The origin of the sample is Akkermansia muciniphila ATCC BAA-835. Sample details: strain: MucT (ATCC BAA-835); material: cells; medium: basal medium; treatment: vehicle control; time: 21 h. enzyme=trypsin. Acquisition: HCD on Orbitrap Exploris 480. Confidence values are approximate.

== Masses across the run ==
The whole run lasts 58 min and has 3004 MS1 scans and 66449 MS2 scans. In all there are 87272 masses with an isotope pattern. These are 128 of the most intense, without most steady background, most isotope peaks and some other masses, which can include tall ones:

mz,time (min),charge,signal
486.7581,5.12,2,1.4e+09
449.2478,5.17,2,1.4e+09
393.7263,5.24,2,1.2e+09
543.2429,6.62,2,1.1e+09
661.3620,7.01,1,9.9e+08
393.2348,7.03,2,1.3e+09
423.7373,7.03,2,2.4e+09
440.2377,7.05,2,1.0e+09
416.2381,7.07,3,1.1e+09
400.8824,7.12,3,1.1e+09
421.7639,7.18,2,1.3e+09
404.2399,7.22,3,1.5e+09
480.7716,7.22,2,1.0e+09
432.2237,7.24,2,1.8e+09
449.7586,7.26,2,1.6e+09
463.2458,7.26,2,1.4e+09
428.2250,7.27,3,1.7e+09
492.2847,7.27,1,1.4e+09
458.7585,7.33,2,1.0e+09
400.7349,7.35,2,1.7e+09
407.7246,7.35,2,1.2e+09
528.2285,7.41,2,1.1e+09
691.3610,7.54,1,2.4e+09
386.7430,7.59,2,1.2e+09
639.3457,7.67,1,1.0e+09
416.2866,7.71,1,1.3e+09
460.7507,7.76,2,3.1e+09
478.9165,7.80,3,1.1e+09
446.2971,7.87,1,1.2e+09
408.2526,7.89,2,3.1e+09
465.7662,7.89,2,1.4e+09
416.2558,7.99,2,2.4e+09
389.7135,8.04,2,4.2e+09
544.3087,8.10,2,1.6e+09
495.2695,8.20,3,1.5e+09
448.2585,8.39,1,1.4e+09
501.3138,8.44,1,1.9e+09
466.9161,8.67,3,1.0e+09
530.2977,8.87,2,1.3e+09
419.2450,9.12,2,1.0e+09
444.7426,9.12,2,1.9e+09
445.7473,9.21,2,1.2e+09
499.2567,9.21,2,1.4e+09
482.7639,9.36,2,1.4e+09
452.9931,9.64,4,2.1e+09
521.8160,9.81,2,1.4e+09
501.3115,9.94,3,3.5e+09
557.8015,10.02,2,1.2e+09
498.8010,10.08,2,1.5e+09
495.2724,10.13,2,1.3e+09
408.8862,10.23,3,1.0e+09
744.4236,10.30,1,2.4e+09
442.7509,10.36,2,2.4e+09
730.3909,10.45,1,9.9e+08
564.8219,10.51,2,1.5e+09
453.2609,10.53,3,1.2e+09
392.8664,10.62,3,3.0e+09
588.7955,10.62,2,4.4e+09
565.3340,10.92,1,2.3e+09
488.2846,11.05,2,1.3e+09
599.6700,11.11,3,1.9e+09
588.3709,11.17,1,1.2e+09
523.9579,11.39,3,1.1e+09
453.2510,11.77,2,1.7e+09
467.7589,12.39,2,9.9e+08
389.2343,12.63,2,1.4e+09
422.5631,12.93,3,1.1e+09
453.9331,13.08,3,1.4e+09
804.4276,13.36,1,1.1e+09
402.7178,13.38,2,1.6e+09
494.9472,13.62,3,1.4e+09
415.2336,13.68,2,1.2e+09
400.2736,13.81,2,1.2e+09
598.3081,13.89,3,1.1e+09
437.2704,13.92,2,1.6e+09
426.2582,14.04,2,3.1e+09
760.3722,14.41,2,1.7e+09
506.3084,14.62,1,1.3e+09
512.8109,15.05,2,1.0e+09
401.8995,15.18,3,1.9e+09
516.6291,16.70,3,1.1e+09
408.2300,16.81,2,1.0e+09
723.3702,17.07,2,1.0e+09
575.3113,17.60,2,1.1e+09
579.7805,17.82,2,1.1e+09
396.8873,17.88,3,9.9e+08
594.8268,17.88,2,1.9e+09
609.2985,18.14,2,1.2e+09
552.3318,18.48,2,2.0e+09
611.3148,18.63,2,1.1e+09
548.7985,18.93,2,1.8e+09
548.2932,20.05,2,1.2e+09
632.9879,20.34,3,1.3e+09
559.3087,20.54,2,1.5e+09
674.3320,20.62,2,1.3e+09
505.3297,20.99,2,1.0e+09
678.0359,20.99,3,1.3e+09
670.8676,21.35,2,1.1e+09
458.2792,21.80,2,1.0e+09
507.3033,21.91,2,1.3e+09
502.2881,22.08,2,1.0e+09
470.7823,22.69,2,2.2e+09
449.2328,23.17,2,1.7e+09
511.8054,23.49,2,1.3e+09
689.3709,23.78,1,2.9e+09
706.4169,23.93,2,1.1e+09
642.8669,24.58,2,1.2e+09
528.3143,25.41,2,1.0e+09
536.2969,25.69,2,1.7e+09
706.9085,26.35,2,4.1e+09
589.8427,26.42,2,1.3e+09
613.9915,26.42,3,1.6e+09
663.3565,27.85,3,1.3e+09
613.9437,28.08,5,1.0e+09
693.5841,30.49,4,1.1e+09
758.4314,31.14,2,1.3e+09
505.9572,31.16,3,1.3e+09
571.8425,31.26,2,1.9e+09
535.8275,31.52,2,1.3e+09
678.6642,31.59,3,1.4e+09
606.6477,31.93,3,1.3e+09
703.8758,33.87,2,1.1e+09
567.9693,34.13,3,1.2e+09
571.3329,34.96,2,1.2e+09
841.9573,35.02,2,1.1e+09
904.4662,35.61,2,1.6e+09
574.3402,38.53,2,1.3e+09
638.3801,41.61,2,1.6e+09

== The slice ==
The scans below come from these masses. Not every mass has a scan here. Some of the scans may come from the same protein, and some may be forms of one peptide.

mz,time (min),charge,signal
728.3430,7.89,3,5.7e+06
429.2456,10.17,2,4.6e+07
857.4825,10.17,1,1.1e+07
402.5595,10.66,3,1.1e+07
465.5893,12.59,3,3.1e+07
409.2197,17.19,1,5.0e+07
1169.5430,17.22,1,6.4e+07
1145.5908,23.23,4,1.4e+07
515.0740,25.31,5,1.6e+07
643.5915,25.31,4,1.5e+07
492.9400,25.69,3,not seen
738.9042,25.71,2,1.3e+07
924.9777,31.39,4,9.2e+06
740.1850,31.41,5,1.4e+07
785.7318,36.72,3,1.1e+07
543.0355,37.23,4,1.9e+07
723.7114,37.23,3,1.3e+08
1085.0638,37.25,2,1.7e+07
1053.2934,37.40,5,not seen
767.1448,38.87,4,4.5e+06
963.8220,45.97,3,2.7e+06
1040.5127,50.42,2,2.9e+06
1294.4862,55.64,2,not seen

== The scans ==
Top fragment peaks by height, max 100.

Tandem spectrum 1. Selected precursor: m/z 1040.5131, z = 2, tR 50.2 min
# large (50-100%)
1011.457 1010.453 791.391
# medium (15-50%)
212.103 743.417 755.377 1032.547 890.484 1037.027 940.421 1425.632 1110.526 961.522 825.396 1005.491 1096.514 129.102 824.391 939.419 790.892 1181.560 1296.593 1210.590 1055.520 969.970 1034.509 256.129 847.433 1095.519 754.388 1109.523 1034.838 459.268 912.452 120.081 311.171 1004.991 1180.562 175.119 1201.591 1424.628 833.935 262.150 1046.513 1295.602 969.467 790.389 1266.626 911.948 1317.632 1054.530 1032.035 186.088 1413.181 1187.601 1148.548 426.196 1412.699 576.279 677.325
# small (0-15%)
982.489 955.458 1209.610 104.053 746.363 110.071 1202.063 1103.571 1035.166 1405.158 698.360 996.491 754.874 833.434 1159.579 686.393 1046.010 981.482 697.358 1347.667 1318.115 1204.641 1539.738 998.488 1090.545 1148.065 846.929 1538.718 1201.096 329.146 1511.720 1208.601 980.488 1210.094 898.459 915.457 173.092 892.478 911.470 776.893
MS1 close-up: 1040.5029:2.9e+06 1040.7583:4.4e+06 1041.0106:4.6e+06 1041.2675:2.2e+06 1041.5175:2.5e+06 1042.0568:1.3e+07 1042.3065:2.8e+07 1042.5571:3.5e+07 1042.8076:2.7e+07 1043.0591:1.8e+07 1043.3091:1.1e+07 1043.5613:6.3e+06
Marked peaks: -
Call: unidentified
A peptide near this m/z would explain some peaks: ATTMPLVFQSRDWTHGVYVGATMGSEMTAAAFGNIGQVR (4+), giving b2 at 173.092, y1 at 175.119, y4 at 459.268, y6 at 686.393, y7 at 743.417, y8 at 890.484, y9 at 961.522, y12 at 1204.641, b12 at 1347.667

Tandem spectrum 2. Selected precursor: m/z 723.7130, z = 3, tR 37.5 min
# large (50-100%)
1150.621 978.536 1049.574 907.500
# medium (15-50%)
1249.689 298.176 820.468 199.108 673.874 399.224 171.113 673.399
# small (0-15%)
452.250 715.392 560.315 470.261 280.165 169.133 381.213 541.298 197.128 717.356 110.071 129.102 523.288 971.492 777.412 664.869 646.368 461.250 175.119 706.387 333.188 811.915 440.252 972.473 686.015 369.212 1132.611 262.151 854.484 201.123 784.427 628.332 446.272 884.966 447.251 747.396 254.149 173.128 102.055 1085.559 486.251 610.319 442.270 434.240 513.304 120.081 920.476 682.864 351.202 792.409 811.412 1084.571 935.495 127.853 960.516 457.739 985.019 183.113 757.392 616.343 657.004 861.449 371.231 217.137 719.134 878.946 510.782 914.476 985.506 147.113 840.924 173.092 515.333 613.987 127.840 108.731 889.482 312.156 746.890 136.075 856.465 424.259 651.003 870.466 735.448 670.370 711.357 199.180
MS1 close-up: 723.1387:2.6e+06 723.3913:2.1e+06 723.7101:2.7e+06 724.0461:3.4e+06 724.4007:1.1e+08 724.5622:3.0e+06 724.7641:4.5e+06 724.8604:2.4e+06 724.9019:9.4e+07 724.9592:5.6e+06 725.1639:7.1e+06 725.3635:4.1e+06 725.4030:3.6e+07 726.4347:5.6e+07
Marked peaks: y1 +R at 175.119, y5 at 515.333, y6 +M at 646.368, y7 +M at 777.412, y8 +H at 914.476, y8²⁺ at 457.739, y9 +G at 971.492, y9²⁺ at 486.251, y10 +L at 1084.571, y13²⁺ +AAL at 670.370, y15²⁺ +ED at 792.409, y16²⁺ +K at 856.465, y17²⁺ +G at 884.966, y18²⁺ +A at 920.476, y19²⁺ +E at 985.019, y19³⁺ at 657.004, y20³⁺ +S at 686.015, b2 +LS at 201.123, b10 at 972.473, b11 +L at 1085.559, b13²⁺ +LG at 628.332, b2-H2O at 183.113, b3-H2O at 312.156, a2 at 173.128, E immonium at 102.055, H immonium at 110.071
Call: LSEAGKEDAALLGHMMLAVGR (0.90)
Probably mixed in: TPVTAASFLNLASR (2+), giving b2 at 199.108, y2 at 262.151, b3 at 298.176, y3 at 333.188, b4 at 399.224, y4 at 446.272, b5 at 470.261, b6 at 541.298, y5 at 560.315, y6 at 673.399, y7 at 820.468, y8 at 907.500, y9 at 978.536, y10 at 1049.574, y11 at 1150.621, y12 at 1249.689

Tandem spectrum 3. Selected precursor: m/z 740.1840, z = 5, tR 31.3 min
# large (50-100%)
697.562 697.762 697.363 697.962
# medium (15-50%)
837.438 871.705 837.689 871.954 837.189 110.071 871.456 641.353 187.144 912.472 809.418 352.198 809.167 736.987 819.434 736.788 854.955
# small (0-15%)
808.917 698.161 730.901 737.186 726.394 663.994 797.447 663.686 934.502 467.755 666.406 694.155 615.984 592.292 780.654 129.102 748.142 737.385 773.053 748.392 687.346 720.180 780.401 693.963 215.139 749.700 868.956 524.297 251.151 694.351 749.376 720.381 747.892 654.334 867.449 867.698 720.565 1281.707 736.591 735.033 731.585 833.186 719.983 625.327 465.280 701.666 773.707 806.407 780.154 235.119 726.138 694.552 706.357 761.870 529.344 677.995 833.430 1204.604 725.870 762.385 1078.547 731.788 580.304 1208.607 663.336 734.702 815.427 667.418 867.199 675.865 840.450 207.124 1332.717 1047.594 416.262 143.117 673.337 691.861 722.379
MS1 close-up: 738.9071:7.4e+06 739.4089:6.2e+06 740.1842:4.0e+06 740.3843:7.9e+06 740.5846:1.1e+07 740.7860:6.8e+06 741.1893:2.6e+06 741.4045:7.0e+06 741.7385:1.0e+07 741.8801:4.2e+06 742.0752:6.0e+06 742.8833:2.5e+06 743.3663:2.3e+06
Marked peaks: y4 at 416.262, y5 +L at 529.344, y6 +H at 666.406, y7 +M at 797.447, y8 +H at 934.502, y8²⁺ at 467.755, y9 +L at 1047.594, y9²⁺ at 524.297, y11 +PH at 1281.707, y11²⁺ at 641.353, y15²⁺ at 819.434, y16²⁺ +A at 854.955, y17²⁺ +D at 912.472, y18³⁺ +H at 654.334, y19³⁺ +G at 673.337, y32⁵⁺ at 697.363, b2 +TL at 215.139, b3 +H at 352.198, b4 +L at 465.280, b5 +D at 580.304, b13²⁺ at 726.394, b15²⁺ +NN at 840.450, b16²⁺ +G at 868.956, b17³⁺ +H at 625.327, b19³⁺ +DA at 687.346, b20³⁺ +G at 706.357, b21³⁺ +E at 749.376, b22³⁺ +A at 773.053, b23²⁺ +V at 1208.607, a2 at 187.144, parent-H2O⁵⁺ at 736.591, parent-NH3⁵⁺ at 736.788, H immonium at 110.071, y32⁵⁺ 13C at 697.562, y32⁵⁺ 13C2 at 697.762, y32⁵⁺ 13C3 at 697.962, parent-NH3⁵⁺ 13C at 736.987, parent-NH3⁵⁺ 13C2 at 737.186, parent-NH3⁵⁺ 13C3 at 737.385
Call: TLHLDEGGFRLVINNGHDAGEAVPHLHMHLLAGR (0.99)

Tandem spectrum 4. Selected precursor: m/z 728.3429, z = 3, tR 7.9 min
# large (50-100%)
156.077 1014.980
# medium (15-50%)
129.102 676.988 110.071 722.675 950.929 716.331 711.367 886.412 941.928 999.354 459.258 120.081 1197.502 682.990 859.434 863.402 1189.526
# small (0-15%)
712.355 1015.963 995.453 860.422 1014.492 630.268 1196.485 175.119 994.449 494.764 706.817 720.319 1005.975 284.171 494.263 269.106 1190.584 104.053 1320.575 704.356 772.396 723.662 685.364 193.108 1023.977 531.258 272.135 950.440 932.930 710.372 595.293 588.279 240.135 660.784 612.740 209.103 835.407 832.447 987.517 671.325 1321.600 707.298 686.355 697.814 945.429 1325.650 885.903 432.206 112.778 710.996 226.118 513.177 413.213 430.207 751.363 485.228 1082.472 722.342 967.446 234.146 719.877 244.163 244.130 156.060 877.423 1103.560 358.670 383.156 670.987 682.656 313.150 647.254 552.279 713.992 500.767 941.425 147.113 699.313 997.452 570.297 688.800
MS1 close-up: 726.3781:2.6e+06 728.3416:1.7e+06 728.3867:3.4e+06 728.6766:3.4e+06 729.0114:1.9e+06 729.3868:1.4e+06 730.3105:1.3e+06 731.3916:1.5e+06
Marked peaks: -
Call: none found

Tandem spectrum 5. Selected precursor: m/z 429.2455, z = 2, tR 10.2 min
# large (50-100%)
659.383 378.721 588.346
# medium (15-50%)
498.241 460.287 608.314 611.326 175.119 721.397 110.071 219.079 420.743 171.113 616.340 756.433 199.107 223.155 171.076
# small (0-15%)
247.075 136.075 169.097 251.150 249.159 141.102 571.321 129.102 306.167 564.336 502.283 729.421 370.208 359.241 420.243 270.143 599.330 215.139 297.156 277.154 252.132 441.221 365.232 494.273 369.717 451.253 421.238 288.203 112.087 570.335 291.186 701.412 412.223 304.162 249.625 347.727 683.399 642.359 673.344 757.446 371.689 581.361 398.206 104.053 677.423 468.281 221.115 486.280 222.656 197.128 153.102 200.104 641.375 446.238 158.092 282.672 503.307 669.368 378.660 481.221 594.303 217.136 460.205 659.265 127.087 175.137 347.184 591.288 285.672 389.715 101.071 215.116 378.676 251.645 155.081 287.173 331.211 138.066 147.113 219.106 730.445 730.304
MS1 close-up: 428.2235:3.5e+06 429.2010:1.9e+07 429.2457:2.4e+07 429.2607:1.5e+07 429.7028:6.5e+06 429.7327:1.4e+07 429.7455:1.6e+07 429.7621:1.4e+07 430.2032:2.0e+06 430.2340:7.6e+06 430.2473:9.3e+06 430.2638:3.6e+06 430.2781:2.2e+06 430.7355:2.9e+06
Marked peaks: y1 +R at 175.119, y2 +L at 288.203, y3 +A at 359.241, y4 +T at 460.287, y5 +Q at 588.346, y6 +A at 659.383, y7 +P at 756.433, y7²⁺ at 378.721, b2 +TP at 199.107, b3 +A at 270.143, b4 +Q at 398.206, y1-NH3 at 158.092, y5-H2O at 570.335, y5-NH3 at 571.321, y5-H2O²⁺ at 285.672, y6-H2O at 641.375, y6-NH3 at 642.359, y7-H2O²⁺ at 369.717, y7-NH3²⁺ at 370.208, b3-H2O at 252.132, a2 at 171.113, parent-H2O²⁺ at 420.243, int(PA-CO) at 141.102, int(PA) at 169.097, int(AQ) at 200.104, int(PAQ) at 297.156, Q immonium at 101.071, R-NH3 immonium at 112.087
Call: TPAQTALR (0.99)

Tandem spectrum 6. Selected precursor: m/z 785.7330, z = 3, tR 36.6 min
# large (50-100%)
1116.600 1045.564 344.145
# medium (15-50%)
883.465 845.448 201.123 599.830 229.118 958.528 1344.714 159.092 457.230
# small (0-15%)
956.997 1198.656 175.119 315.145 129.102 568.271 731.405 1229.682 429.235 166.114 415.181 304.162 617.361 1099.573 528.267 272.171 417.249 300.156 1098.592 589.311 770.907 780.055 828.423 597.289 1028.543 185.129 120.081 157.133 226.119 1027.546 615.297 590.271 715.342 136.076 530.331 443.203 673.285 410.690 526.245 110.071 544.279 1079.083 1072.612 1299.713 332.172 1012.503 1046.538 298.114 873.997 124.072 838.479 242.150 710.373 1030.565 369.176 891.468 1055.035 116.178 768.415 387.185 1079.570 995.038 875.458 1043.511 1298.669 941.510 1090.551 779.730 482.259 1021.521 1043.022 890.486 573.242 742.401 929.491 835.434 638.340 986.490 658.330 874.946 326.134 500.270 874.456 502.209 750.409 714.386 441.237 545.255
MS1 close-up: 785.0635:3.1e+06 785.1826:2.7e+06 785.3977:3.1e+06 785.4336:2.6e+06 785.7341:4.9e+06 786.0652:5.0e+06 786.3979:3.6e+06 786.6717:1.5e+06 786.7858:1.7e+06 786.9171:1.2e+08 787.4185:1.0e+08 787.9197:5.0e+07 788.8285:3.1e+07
Marked peaks: y1 +R at 175.119, y2²⁺ +R at 166.114, y11 at 1198.656, y11²⁺ at 599.830, y14²⁺ +GID at 742.401, y15²⁺ +G at 770.907, y17²⁺ +PQ at 883.465, y18²⁺ +F at 956.997, b3 +GAW at 315.145, b4 +Q at 443.203, b5 +F at 590.271, y9-NH3 at 1027.546, y17-H2O²⁺ at 874.456, y17-NH3²⁺ at 874.946, b5-NH3 at 573.242, parent-H2O³⁺ at 779.730, parent-NH3³⁺ at 780.055, int(EAV) at 300.156, int(PQGGID) at 568.271, F immonium at 120.081, W immonium at 159.092, y9-NH3 13C at 1028.543
Call: GAWQFPQGGIDPGETALEAVRR (0.90)

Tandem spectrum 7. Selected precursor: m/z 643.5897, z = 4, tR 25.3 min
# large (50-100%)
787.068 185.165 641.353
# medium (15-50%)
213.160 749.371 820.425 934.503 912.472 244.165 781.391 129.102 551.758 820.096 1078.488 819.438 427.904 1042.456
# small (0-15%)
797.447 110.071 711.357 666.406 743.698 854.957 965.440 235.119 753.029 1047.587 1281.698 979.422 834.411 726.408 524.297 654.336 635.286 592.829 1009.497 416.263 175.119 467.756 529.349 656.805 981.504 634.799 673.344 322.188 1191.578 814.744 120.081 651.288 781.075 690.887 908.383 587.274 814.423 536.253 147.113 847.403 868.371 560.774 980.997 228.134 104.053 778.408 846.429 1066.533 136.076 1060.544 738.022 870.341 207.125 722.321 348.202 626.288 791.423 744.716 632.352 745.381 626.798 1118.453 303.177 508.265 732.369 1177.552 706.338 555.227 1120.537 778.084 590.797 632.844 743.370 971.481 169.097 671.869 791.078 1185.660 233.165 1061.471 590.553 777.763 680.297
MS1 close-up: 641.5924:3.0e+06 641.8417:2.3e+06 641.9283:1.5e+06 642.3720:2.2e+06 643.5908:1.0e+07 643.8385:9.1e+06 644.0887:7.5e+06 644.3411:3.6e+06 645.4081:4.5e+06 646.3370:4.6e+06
Relative to scan 3, this peptide measures about 1125.55 Da lighter. Recurring here: scan 3's y9, y9²⁺, y11, y11²⁺, y16²⁺, y17²⁺, y18³⁺ and y19³⁺.
Marked peaks: y1 +R at 175.119, y3 +AG at 303.177, y4 +L at 416.263, y5 +L at 529.349, y6 +H at 666.406, y7 +M at 797.447, y8 +H at 934.503, y8²⁺ at 467.756, y9 +L at 1047.587, y9²⁺ at 524.297, y10²⁺ +H at 592.829, y11 +P at 1281.698, y11²⁺ at 641.353, y11³⁺ at 427.904, y12²⁺ +V at 690.887, y13²⁺ +A at 726.408, y16²⁺ +AGE at 854.957, y17²⁺ +D at 912.472, y18²⁺ +H at 980.997, y18³⁺ at 654.336, y19³⁺ +G at 673.344, y20²⁺ +N at 1066.533, y20³⁺ at 711.357, y21³⁺ +N at 749.371, y22³⁺ +I at 787.068, y22⁴⁺ at 590.553, y23³⁺ +V at 820.096, b2 +LV at 213.160, b11 at 1120.537, b11²⁺ at 560.774, b12 +A at 1191.578, y11-NH3²⁺ at 632.844, a2 at 185.165, int(PH-CO) at 207.125, int(IN) at 228.134, int(PH) at 235.119, int(PHL) at 348.202, M immonium at 104.053, H immonium at 110.071, y23³⁺ 13C at 820.425, y18²⁺ 13C at 981.504
Call: LVINNGHDAGEAVPHLHMHLLAGR (0.99)

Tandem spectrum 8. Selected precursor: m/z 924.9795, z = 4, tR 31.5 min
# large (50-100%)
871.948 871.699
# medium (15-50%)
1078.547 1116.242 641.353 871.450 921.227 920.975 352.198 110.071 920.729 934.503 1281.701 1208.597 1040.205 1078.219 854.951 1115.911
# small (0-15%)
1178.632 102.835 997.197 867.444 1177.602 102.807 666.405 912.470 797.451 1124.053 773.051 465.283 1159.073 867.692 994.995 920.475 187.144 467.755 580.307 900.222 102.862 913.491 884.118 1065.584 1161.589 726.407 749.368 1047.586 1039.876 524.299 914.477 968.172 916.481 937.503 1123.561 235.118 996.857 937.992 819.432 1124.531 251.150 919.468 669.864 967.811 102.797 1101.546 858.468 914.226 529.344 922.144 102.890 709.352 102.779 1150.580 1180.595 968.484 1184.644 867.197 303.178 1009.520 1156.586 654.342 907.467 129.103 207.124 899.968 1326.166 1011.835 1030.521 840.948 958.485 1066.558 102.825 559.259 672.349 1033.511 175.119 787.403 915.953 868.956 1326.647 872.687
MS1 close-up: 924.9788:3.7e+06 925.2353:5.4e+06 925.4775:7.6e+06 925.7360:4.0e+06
Same neutral mass as scan 3, in a different charge state and at about the same time. Recurring here: that scan's y9, y9²⁺, y11, y11²⁺, y15²⁺, y16²⁺, y17²⁺ and y18³⁺.
Marked peaks: y1 +R at 175.119, y3 +AG at 303.178, y5 +LL at 529.344, y6 +H at 666.405, y7 +M at 797.451, y8 +H at 934.503, y8²⁺ at 467.755, y9 +L at 1047.586, y9²⁺ at 524.299, y10 +H at 1184.644, y11 +P at 1281.701, y11²⁺ at 641.353, y15²⁺ at 819.432, y16²⁺ +A at 854.951, y17²⁺ +D at 912.470, y18³⁺ +H at 654.342, y19²⁺ +G at 1009.520, y28³⁺ at 996.857, y29³⁺ +E at 1039.876, y30³⁺ +D at 1078.219, y31³⁺ +L at 1115.911, y32³⁺ +H at 1161.589, y32⁴⁺ at 871.450, b3 +TLH at 352.198, b4 +L at 465.283, b5 +D at 580.307, b6 +E at 709.352, b12²⁺ at 669.864, b13²⁺ +I at 726.407, b16²⁺ +NNG at 868.956, b17²⁺ +H at 937.503, b18²⁺ +D at 994.995, b19²⁺ +A at 1030.521, b21²⁺ +GE at 1123.561, b21³⁺ at 749.368, b22²⁺ +A at 1159.073, b22³⁺ at 773.051, b23²⁺ +V at 1208.597, b25³⁺ +PH at 884.118, a2 at 187.144, parent-H2O⁴⁺ at 920.475, parent-NH3⁴⁺ at 920.729, H immonium at 110.071, y32⁴⁺ 13C at 871.699, y32⁴⁺ 13C2 at 871.948, parent-NH3⁴⁺ 13C at 920.975, parent-NH3⁴⁺ 13C2 at 921.227, y28³⁺ 13C at 997.197, y29³⁺ 13C at 1040.205, y30³⁺ 13C at 1078.547, y31³⁺ 13C at 1116.242, b21²⁺ 13C at 1124.053
Call: TLHLDEGGFRLVINNGHDAGEAVPHLHMHLLAGR (0.99)

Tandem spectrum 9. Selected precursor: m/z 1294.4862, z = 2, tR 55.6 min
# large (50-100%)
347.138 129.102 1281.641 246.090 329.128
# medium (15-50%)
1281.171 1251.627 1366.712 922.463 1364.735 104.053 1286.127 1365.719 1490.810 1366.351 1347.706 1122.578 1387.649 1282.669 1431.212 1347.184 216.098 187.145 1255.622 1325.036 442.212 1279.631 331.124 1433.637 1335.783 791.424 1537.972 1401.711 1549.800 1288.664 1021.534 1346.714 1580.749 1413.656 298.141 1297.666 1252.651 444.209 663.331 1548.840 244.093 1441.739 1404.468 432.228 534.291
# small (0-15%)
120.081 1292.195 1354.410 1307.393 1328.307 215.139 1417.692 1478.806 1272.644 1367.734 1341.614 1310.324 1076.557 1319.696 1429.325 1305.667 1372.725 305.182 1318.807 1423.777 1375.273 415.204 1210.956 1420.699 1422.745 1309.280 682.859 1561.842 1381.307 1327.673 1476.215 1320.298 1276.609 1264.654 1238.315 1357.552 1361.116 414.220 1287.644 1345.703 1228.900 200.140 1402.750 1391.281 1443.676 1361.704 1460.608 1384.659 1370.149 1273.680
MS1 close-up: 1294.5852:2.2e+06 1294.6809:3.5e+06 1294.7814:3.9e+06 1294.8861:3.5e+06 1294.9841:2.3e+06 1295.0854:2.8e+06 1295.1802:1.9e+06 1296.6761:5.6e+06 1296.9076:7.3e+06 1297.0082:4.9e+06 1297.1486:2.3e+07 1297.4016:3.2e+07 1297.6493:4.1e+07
Marked peaks: -
Call: unidentified

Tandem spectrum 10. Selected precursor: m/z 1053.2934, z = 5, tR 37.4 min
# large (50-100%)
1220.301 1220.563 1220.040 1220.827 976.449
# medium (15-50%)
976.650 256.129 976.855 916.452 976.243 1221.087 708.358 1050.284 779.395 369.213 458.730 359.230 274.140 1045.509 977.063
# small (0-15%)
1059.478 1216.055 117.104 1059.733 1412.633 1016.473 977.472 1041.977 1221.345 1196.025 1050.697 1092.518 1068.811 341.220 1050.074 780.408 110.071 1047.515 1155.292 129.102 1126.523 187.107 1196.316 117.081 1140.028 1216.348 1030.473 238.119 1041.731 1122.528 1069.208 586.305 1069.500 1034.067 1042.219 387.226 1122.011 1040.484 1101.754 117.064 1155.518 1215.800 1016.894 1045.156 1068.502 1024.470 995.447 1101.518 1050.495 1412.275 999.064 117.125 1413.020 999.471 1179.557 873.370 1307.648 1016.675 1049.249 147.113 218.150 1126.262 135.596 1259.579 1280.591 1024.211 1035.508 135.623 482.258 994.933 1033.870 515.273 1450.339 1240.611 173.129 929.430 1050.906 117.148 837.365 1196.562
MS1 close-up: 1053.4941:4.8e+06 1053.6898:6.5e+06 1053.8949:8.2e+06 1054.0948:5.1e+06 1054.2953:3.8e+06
Marked peaks: -
Call: no confident match

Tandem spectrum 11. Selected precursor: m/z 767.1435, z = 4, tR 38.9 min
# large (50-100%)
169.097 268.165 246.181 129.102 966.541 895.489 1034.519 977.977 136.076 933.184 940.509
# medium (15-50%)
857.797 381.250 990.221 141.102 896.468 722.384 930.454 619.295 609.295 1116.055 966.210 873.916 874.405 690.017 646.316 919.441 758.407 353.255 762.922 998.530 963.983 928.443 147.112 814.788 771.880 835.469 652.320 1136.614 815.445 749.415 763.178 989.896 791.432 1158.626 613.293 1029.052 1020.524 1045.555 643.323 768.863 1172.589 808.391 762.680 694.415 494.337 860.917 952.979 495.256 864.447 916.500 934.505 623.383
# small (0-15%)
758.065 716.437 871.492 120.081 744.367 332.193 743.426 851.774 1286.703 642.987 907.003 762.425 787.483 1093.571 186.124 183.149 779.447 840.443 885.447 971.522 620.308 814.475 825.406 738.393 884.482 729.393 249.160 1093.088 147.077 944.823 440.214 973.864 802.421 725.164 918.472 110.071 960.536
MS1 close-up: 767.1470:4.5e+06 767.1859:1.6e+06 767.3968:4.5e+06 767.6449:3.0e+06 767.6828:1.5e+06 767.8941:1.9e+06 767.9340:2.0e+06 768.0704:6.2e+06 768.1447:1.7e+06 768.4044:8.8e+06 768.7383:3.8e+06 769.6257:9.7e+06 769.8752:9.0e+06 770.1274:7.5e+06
Marked peaks: y1 +Q at 147.077, y3 +GK at 332.193, y4 +Y at 495.256, y5 +N at 609.295, y6 +I at 722.384, y7 +L at 835.469, y8 +Y at 998.530, b8 at 918.472, b13²⁺ at 771.880, b16²⁺ +PES at 928.443, b16³⁺ at 619.295, b17²⁺ +V at 977.977, b17³⁺ at 652.320, b18²⁺ +L at 1034.519, b18³⁺ at 690.017, b19²⁺ +Y at 1116.055, b19³⁺ at 744.367, b20²⁺ +L at 1172.589, b16-H2O²⁺ at 919.441, H immonium at 110.071, F immonium at 120.081, Y immonium at 136.076
Call: LDRGESLFLCHRDPESVLYLINYGKQ (0.90)

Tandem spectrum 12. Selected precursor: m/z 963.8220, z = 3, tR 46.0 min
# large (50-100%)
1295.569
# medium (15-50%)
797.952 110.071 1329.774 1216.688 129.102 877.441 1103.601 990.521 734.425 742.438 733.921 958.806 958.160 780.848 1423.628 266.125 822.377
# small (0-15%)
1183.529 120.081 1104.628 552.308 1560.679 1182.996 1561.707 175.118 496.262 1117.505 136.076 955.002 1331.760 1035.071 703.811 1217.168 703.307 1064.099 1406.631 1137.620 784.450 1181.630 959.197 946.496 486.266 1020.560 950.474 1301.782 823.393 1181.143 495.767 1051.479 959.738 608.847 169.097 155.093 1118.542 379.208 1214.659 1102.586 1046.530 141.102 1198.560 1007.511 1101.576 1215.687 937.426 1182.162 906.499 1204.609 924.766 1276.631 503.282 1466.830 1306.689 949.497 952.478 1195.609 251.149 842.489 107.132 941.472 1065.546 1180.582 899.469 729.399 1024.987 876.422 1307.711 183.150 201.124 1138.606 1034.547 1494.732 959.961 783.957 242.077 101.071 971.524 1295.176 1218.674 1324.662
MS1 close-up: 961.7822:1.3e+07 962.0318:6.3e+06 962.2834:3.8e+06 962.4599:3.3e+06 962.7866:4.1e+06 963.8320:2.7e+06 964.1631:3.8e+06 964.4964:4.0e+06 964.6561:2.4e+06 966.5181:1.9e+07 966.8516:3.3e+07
Marked peaks: y1 +R at 175.118, y6 at 822.377, y10 at 1295.569, y11 +Q at 1423.628, y12 +H at 1560.679, y12²⁺ at 780.848, y15²⁺ +LLI at 950.474, b4 at 486.266, b7 +YLD at 877.441, b8 +L at 990.521, b8²⁺ at 495.767, b9 +L at 1103.601, b9²⁺ at 552.308, b10 +L at 1216.688, b10²⁺ at 608.847, b11 +I at 1329.774, b12 +H at 1466.830, b12²⁺ at 733.921, b13²⁺ +Q at 797.952, b17²⁺ at 1034.547, b21²⁺ at 1276.631, y11-H2O²⁺ at 703.307, y11-NH3²⁺ at 703.811, y15-H2O²⁺ at 941.472, a11 at 1301.782, parent-NH3³⁺ at 958.160, int(IH) at 251.149, int(HQ) at 266.125, int(IHQ) at 379.208, Q immonium at 101.071, H immonium at 110.071, F immonium at 120.081, Y immonium at 136.076, b12²⁺ 13C at 734.425
Call: LRTDYLDLLLIHQPFNDYYGTYR (0.99)

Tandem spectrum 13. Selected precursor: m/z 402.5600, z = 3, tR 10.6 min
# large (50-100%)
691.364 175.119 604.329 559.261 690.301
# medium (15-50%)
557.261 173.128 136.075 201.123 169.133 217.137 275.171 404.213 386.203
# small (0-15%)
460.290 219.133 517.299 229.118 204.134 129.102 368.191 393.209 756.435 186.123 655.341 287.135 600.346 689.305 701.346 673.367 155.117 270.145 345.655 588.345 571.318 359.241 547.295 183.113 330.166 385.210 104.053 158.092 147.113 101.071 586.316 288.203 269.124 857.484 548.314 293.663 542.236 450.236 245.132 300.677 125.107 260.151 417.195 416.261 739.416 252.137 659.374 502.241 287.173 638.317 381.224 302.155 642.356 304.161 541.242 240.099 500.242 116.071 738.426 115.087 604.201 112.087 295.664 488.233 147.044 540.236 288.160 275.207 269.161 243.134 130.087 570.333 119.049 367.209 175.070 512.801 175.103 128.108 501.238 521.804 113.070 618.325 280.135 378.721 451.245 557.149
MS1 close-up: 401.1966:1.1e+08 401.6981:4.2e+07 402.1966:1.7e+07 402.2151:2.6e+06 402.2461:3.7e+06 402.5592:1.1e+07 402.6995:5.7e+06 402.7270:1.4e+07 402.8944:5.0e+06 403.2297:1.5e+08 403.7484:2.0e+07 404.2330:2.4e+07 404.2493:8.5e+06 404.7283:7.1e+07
Relative to scan 5, the neutral mass is about 348.18 Da heavier. The peaks in common include scan 5's y1, y2, y3, y4, y5, y6, y7 and y7²⁺. Shifted by that mass: scan 5's b2 to 547.295 (b5 here), b3 to 618.325 (b6 here).
Marked peaks: y1 +R at 175.119, y2 +L at 288.203, y3 +A at 359.241, y4 +T at 460.290, y5 +Q at 588.345, y6 +A at 659.374, y7 +P at 756.435, y7²⁺ at 378.721, y8 +T at 857.484, y10²⁺ +GK at 521.804, b4 at 450.236, b5 +P at 547.295, b6 +A at 618.325, y1-NH3 at 158.092, y5-H2O at 570.333, y5-NH3 at 571.318, y6-NH3 at 642.356, y7-H2O at 738.426, y7-NH3 at 739.416, y10-H2O²⁺ at 512.801, int(TPA-H2O) at 252.137, int(GKT-H2O) at 269.161, int(TPA) at 270.145, int(GKT) at 287.173, Q immonium at 101.071, R-NH3 immonium at 112.087, Y immonium at 136.075
Call: YGKTPAQTALR (0.99)

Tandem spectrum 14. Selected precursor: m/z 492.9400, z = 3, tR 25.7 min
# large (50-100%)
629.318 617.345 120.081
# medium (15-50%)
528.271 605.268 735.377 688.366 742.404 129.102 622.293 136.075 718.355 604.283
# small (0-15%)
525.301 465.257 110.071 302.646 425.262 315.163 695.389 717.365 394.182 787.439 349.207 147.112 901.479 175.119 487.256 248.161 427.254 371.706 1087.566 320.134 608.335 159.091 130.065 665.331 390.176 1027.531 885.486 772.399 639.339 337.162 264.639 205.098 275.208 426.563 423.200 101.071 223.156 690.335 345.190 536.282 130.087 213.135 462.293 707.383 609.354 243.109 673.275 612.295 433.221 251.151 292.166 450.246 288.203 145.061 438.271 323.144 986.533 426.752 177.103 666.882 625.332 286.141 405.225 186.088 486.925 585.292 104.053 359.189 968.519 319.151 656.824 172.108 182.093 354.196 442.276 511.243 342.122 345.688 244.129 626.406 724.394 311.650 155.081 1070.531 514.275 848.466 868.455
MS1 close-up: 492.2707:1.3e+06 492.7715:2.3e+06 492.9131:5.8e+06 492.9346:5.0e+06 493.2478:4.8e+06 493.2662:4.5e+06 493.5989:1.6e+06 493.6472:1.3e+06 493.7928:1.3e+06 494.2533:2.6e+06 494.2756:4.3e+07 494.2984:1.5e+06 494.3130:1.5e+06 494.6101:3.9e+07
Marked peaks: y1 +K at 147.112, y2 +T at 248.161, y3 +T at 349.207, y4 +L at 462.293, y5 +F at 609.354, y10²⁺ at 617.345, y11²⁺ +V at 666.882, y12²⁺ +G at 695.389, b2 +SG at 145.061, b3 +V at 244.129, b8 at 868.455, y1-H2O at 129.102, y1-NH3 at 130.087, y10-H2O²⁺ at 608.335, parent-NH3³⁺ at 487.256, int(PREEL) at 625.332, int(PREELF) at 772.399, F immonium at 120.081
Call: SGVPREELFLTTK (0.99)
Probably mixed in: QAHIGDIITCHIR (3+), giving y1 at 175.119, y2 at 288.203, b3 at 337.162, y3 at 425.262, b4 at 450.246, y4 at 528.271, b6 at 622.293, y5 at 629.318, b7 at 735.377, y6 at 742.404, b8 at 848.466, y9 at 1027.531

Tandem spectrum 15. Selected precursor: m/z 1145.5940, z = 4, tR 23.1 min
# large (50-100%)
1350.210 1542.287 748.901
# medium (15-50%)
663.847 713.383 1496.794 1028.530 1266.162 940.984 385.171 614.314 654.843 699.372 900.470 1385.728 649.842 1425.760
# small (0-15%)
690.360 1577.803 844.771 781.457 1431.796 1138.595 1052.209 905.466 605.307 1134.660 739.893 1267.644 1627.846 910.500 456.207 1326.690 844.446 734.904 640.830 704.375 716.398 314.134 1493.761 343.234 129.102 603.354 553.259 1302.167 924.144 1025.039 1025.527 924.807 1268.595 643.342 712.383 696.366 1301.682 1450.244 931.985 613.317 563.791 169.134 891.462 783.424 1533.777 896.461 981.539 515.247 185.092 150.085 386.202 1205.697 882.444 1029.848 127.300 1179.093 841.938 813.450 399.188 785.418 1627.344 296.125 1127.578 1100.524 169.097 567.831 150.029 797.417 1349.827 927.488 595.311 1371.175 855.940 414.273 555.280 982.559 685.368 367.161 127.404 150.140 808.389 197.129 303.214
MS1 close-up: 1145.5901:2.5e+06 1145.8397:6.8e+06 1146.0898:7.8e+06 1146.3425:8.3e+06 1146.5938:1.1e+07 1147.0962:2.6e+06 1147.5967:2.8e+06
Marked peaks: -
Call: none found

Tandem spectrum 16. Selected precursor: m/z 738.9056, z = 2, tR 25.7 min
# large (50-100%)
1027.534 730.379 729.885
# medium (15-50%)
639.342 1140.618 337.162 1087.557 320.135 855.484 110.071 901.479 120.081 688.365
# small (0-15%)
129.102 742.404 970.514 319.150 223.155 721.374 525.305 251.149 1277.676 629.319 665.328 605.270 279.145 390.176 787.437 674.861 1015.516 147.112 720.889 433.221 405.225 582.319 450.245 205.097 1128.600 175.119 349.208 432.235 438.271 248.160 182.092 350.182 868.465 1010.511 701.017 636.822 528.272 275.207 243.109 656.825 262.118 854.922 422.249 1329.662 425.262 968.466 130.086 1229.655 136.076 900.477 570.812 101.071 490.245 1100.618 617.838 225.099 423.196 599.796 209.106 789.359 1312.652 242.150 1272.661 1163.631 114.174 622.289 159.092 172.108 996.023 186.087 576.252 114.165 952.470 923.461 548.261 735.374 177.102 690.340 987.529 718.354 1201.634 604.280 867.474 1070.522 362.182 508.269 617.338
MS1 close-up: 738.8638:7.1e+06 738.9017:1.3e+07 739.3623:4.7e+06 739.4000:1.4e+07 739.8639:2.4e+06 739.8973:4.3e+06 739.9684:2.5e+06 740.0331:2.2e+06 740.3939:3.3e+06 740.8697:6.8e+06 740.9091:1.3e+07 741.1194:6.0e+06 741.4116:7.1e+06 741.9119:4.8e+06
The same neutral mass as scan 14, at another charge and at about the same time. Recurring here: that scan's b8, y1, y2, y3 and y10²⁺.
Marked peaks: y1 +K at 147.112, y2 +T at 248.160, y3 +T at 349.208, y10²⁺ at 617.338, b8 at 868.465, b9 +F at 1015.516, b9²⁺ at 508.269, b10 +L at 1128.600, b11 +T at 1229.655, y1-H2O at 129.102, y1-NH3 at 130.086, a9 at 987.529, parent-NH3²⁺ at 730.379, F immonium at 120.081, y10²⁺ 13C at 617.838
Call: SGVPREELFLTTK (0.90)
Probably mixed in: QAHIGDIITCHIR (2+), giving y1 at 175.119, b3 at 337.162, y3 at 425.262, b4 at 450.245, y4 at 528.272, b6 at 622.289, y5 at 629.319, b7 at 735.374, y6 at 742.404, y7 at 855.484, y8 at 970.514, y9 at 1027.534, y10 at 1140.618, y11 at 1277.676

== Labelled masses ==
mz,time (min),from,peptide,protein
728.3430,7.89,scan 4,unlabelled,-
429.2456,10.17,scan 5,TPAQTALR,"2,5-didehydrogluconate reductase (B2UN07)"
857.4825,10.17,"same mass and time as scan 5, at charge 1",TPAQTALR,"2,5-didehydrogluconate reductase (B2UN07)"
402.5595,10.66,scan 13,YGKTPAQTALR,"2,5-didehydrogluconate reductase (B2UN07)"
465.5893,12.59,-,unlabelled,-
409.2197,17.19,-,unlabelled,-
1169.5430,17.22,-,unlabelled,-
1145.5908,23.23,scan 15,unlabelled,-
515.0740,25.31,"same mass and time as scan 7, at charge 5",LVINNGHDAGEAVPHLHMHLLAGR,Histidine triad (HIT) protein (B2UMG2)
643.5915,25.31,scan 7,LVINNGHDAGEAVPHLHMHLLAGR,Histidine triad (HIT) protein (B2UMG2)
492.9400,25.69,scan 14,SGVPREELFLTTK,"2,5-didehydrogluconate reductase (B2UN07)"
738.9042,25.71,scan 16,SGVPREELFLTTK,"2,5-didehydrogluconate reductase (B2UN07)"
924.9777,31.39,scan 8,TLHLDEGGFRLVINNGHDAGEAVPHLHMHLLAGR,Histidine triad (HIT) protein (B2UMG2)
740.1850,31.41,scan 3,TLHLDEGGFRLVINNGHDAGEAVPHLHMHLLAGR,Histidine triad (HIT) protein (B2UMG2)
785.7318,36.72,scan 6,GAWQFPQGGIDPGETALEAVRR,NUDIX hydrolase (B2UP60)
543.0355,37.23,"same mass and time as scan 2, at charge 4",LSEAGKEDAALLGHMMLAVGR,Histidine triad (HIT) protein (B2UMG2)
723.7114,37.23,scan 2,LSEAGKEDAALLGHMMLAVGR,Histidine triad (HIT) protein (B2UMG2)
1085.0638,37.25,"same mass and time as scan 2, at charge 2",LSEAGKEDAALLGHMMLAVGR,Histidine triad (HIT) protein (B2UMG2)
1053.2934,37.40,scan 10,unlabelled,-
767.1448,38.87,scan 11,LDRGESLFLCHRDPESVLYLINYGKQ,"2,5-didehydrogluconate reductase (B2UN07)"
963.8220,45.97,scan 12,LRTDYLDLLLIHQPFNDYYGTYR,"2,5-didehydrogluconate reductase (B2UN07)"
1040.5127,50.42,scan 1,unlabelled,-
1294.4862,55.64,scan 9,unlabelled,-

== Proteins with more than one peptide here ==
- Scans 2, 3, 7 and 8: 3 peptides of Histidine triad (HIT) protein (Amuc_0268, B2UMG2). These scans cover residues 50-70 and 74-107 of its 114 residues.
- Scans 5, 11, 12, 13, 14 and 16: 5 peptides of 2,5-didehydrogluconate reductase (Amuc_1800, B2UN07). These scans cover residues 62-74, 96-118, 206-216 and 257-282 of its 282 residues.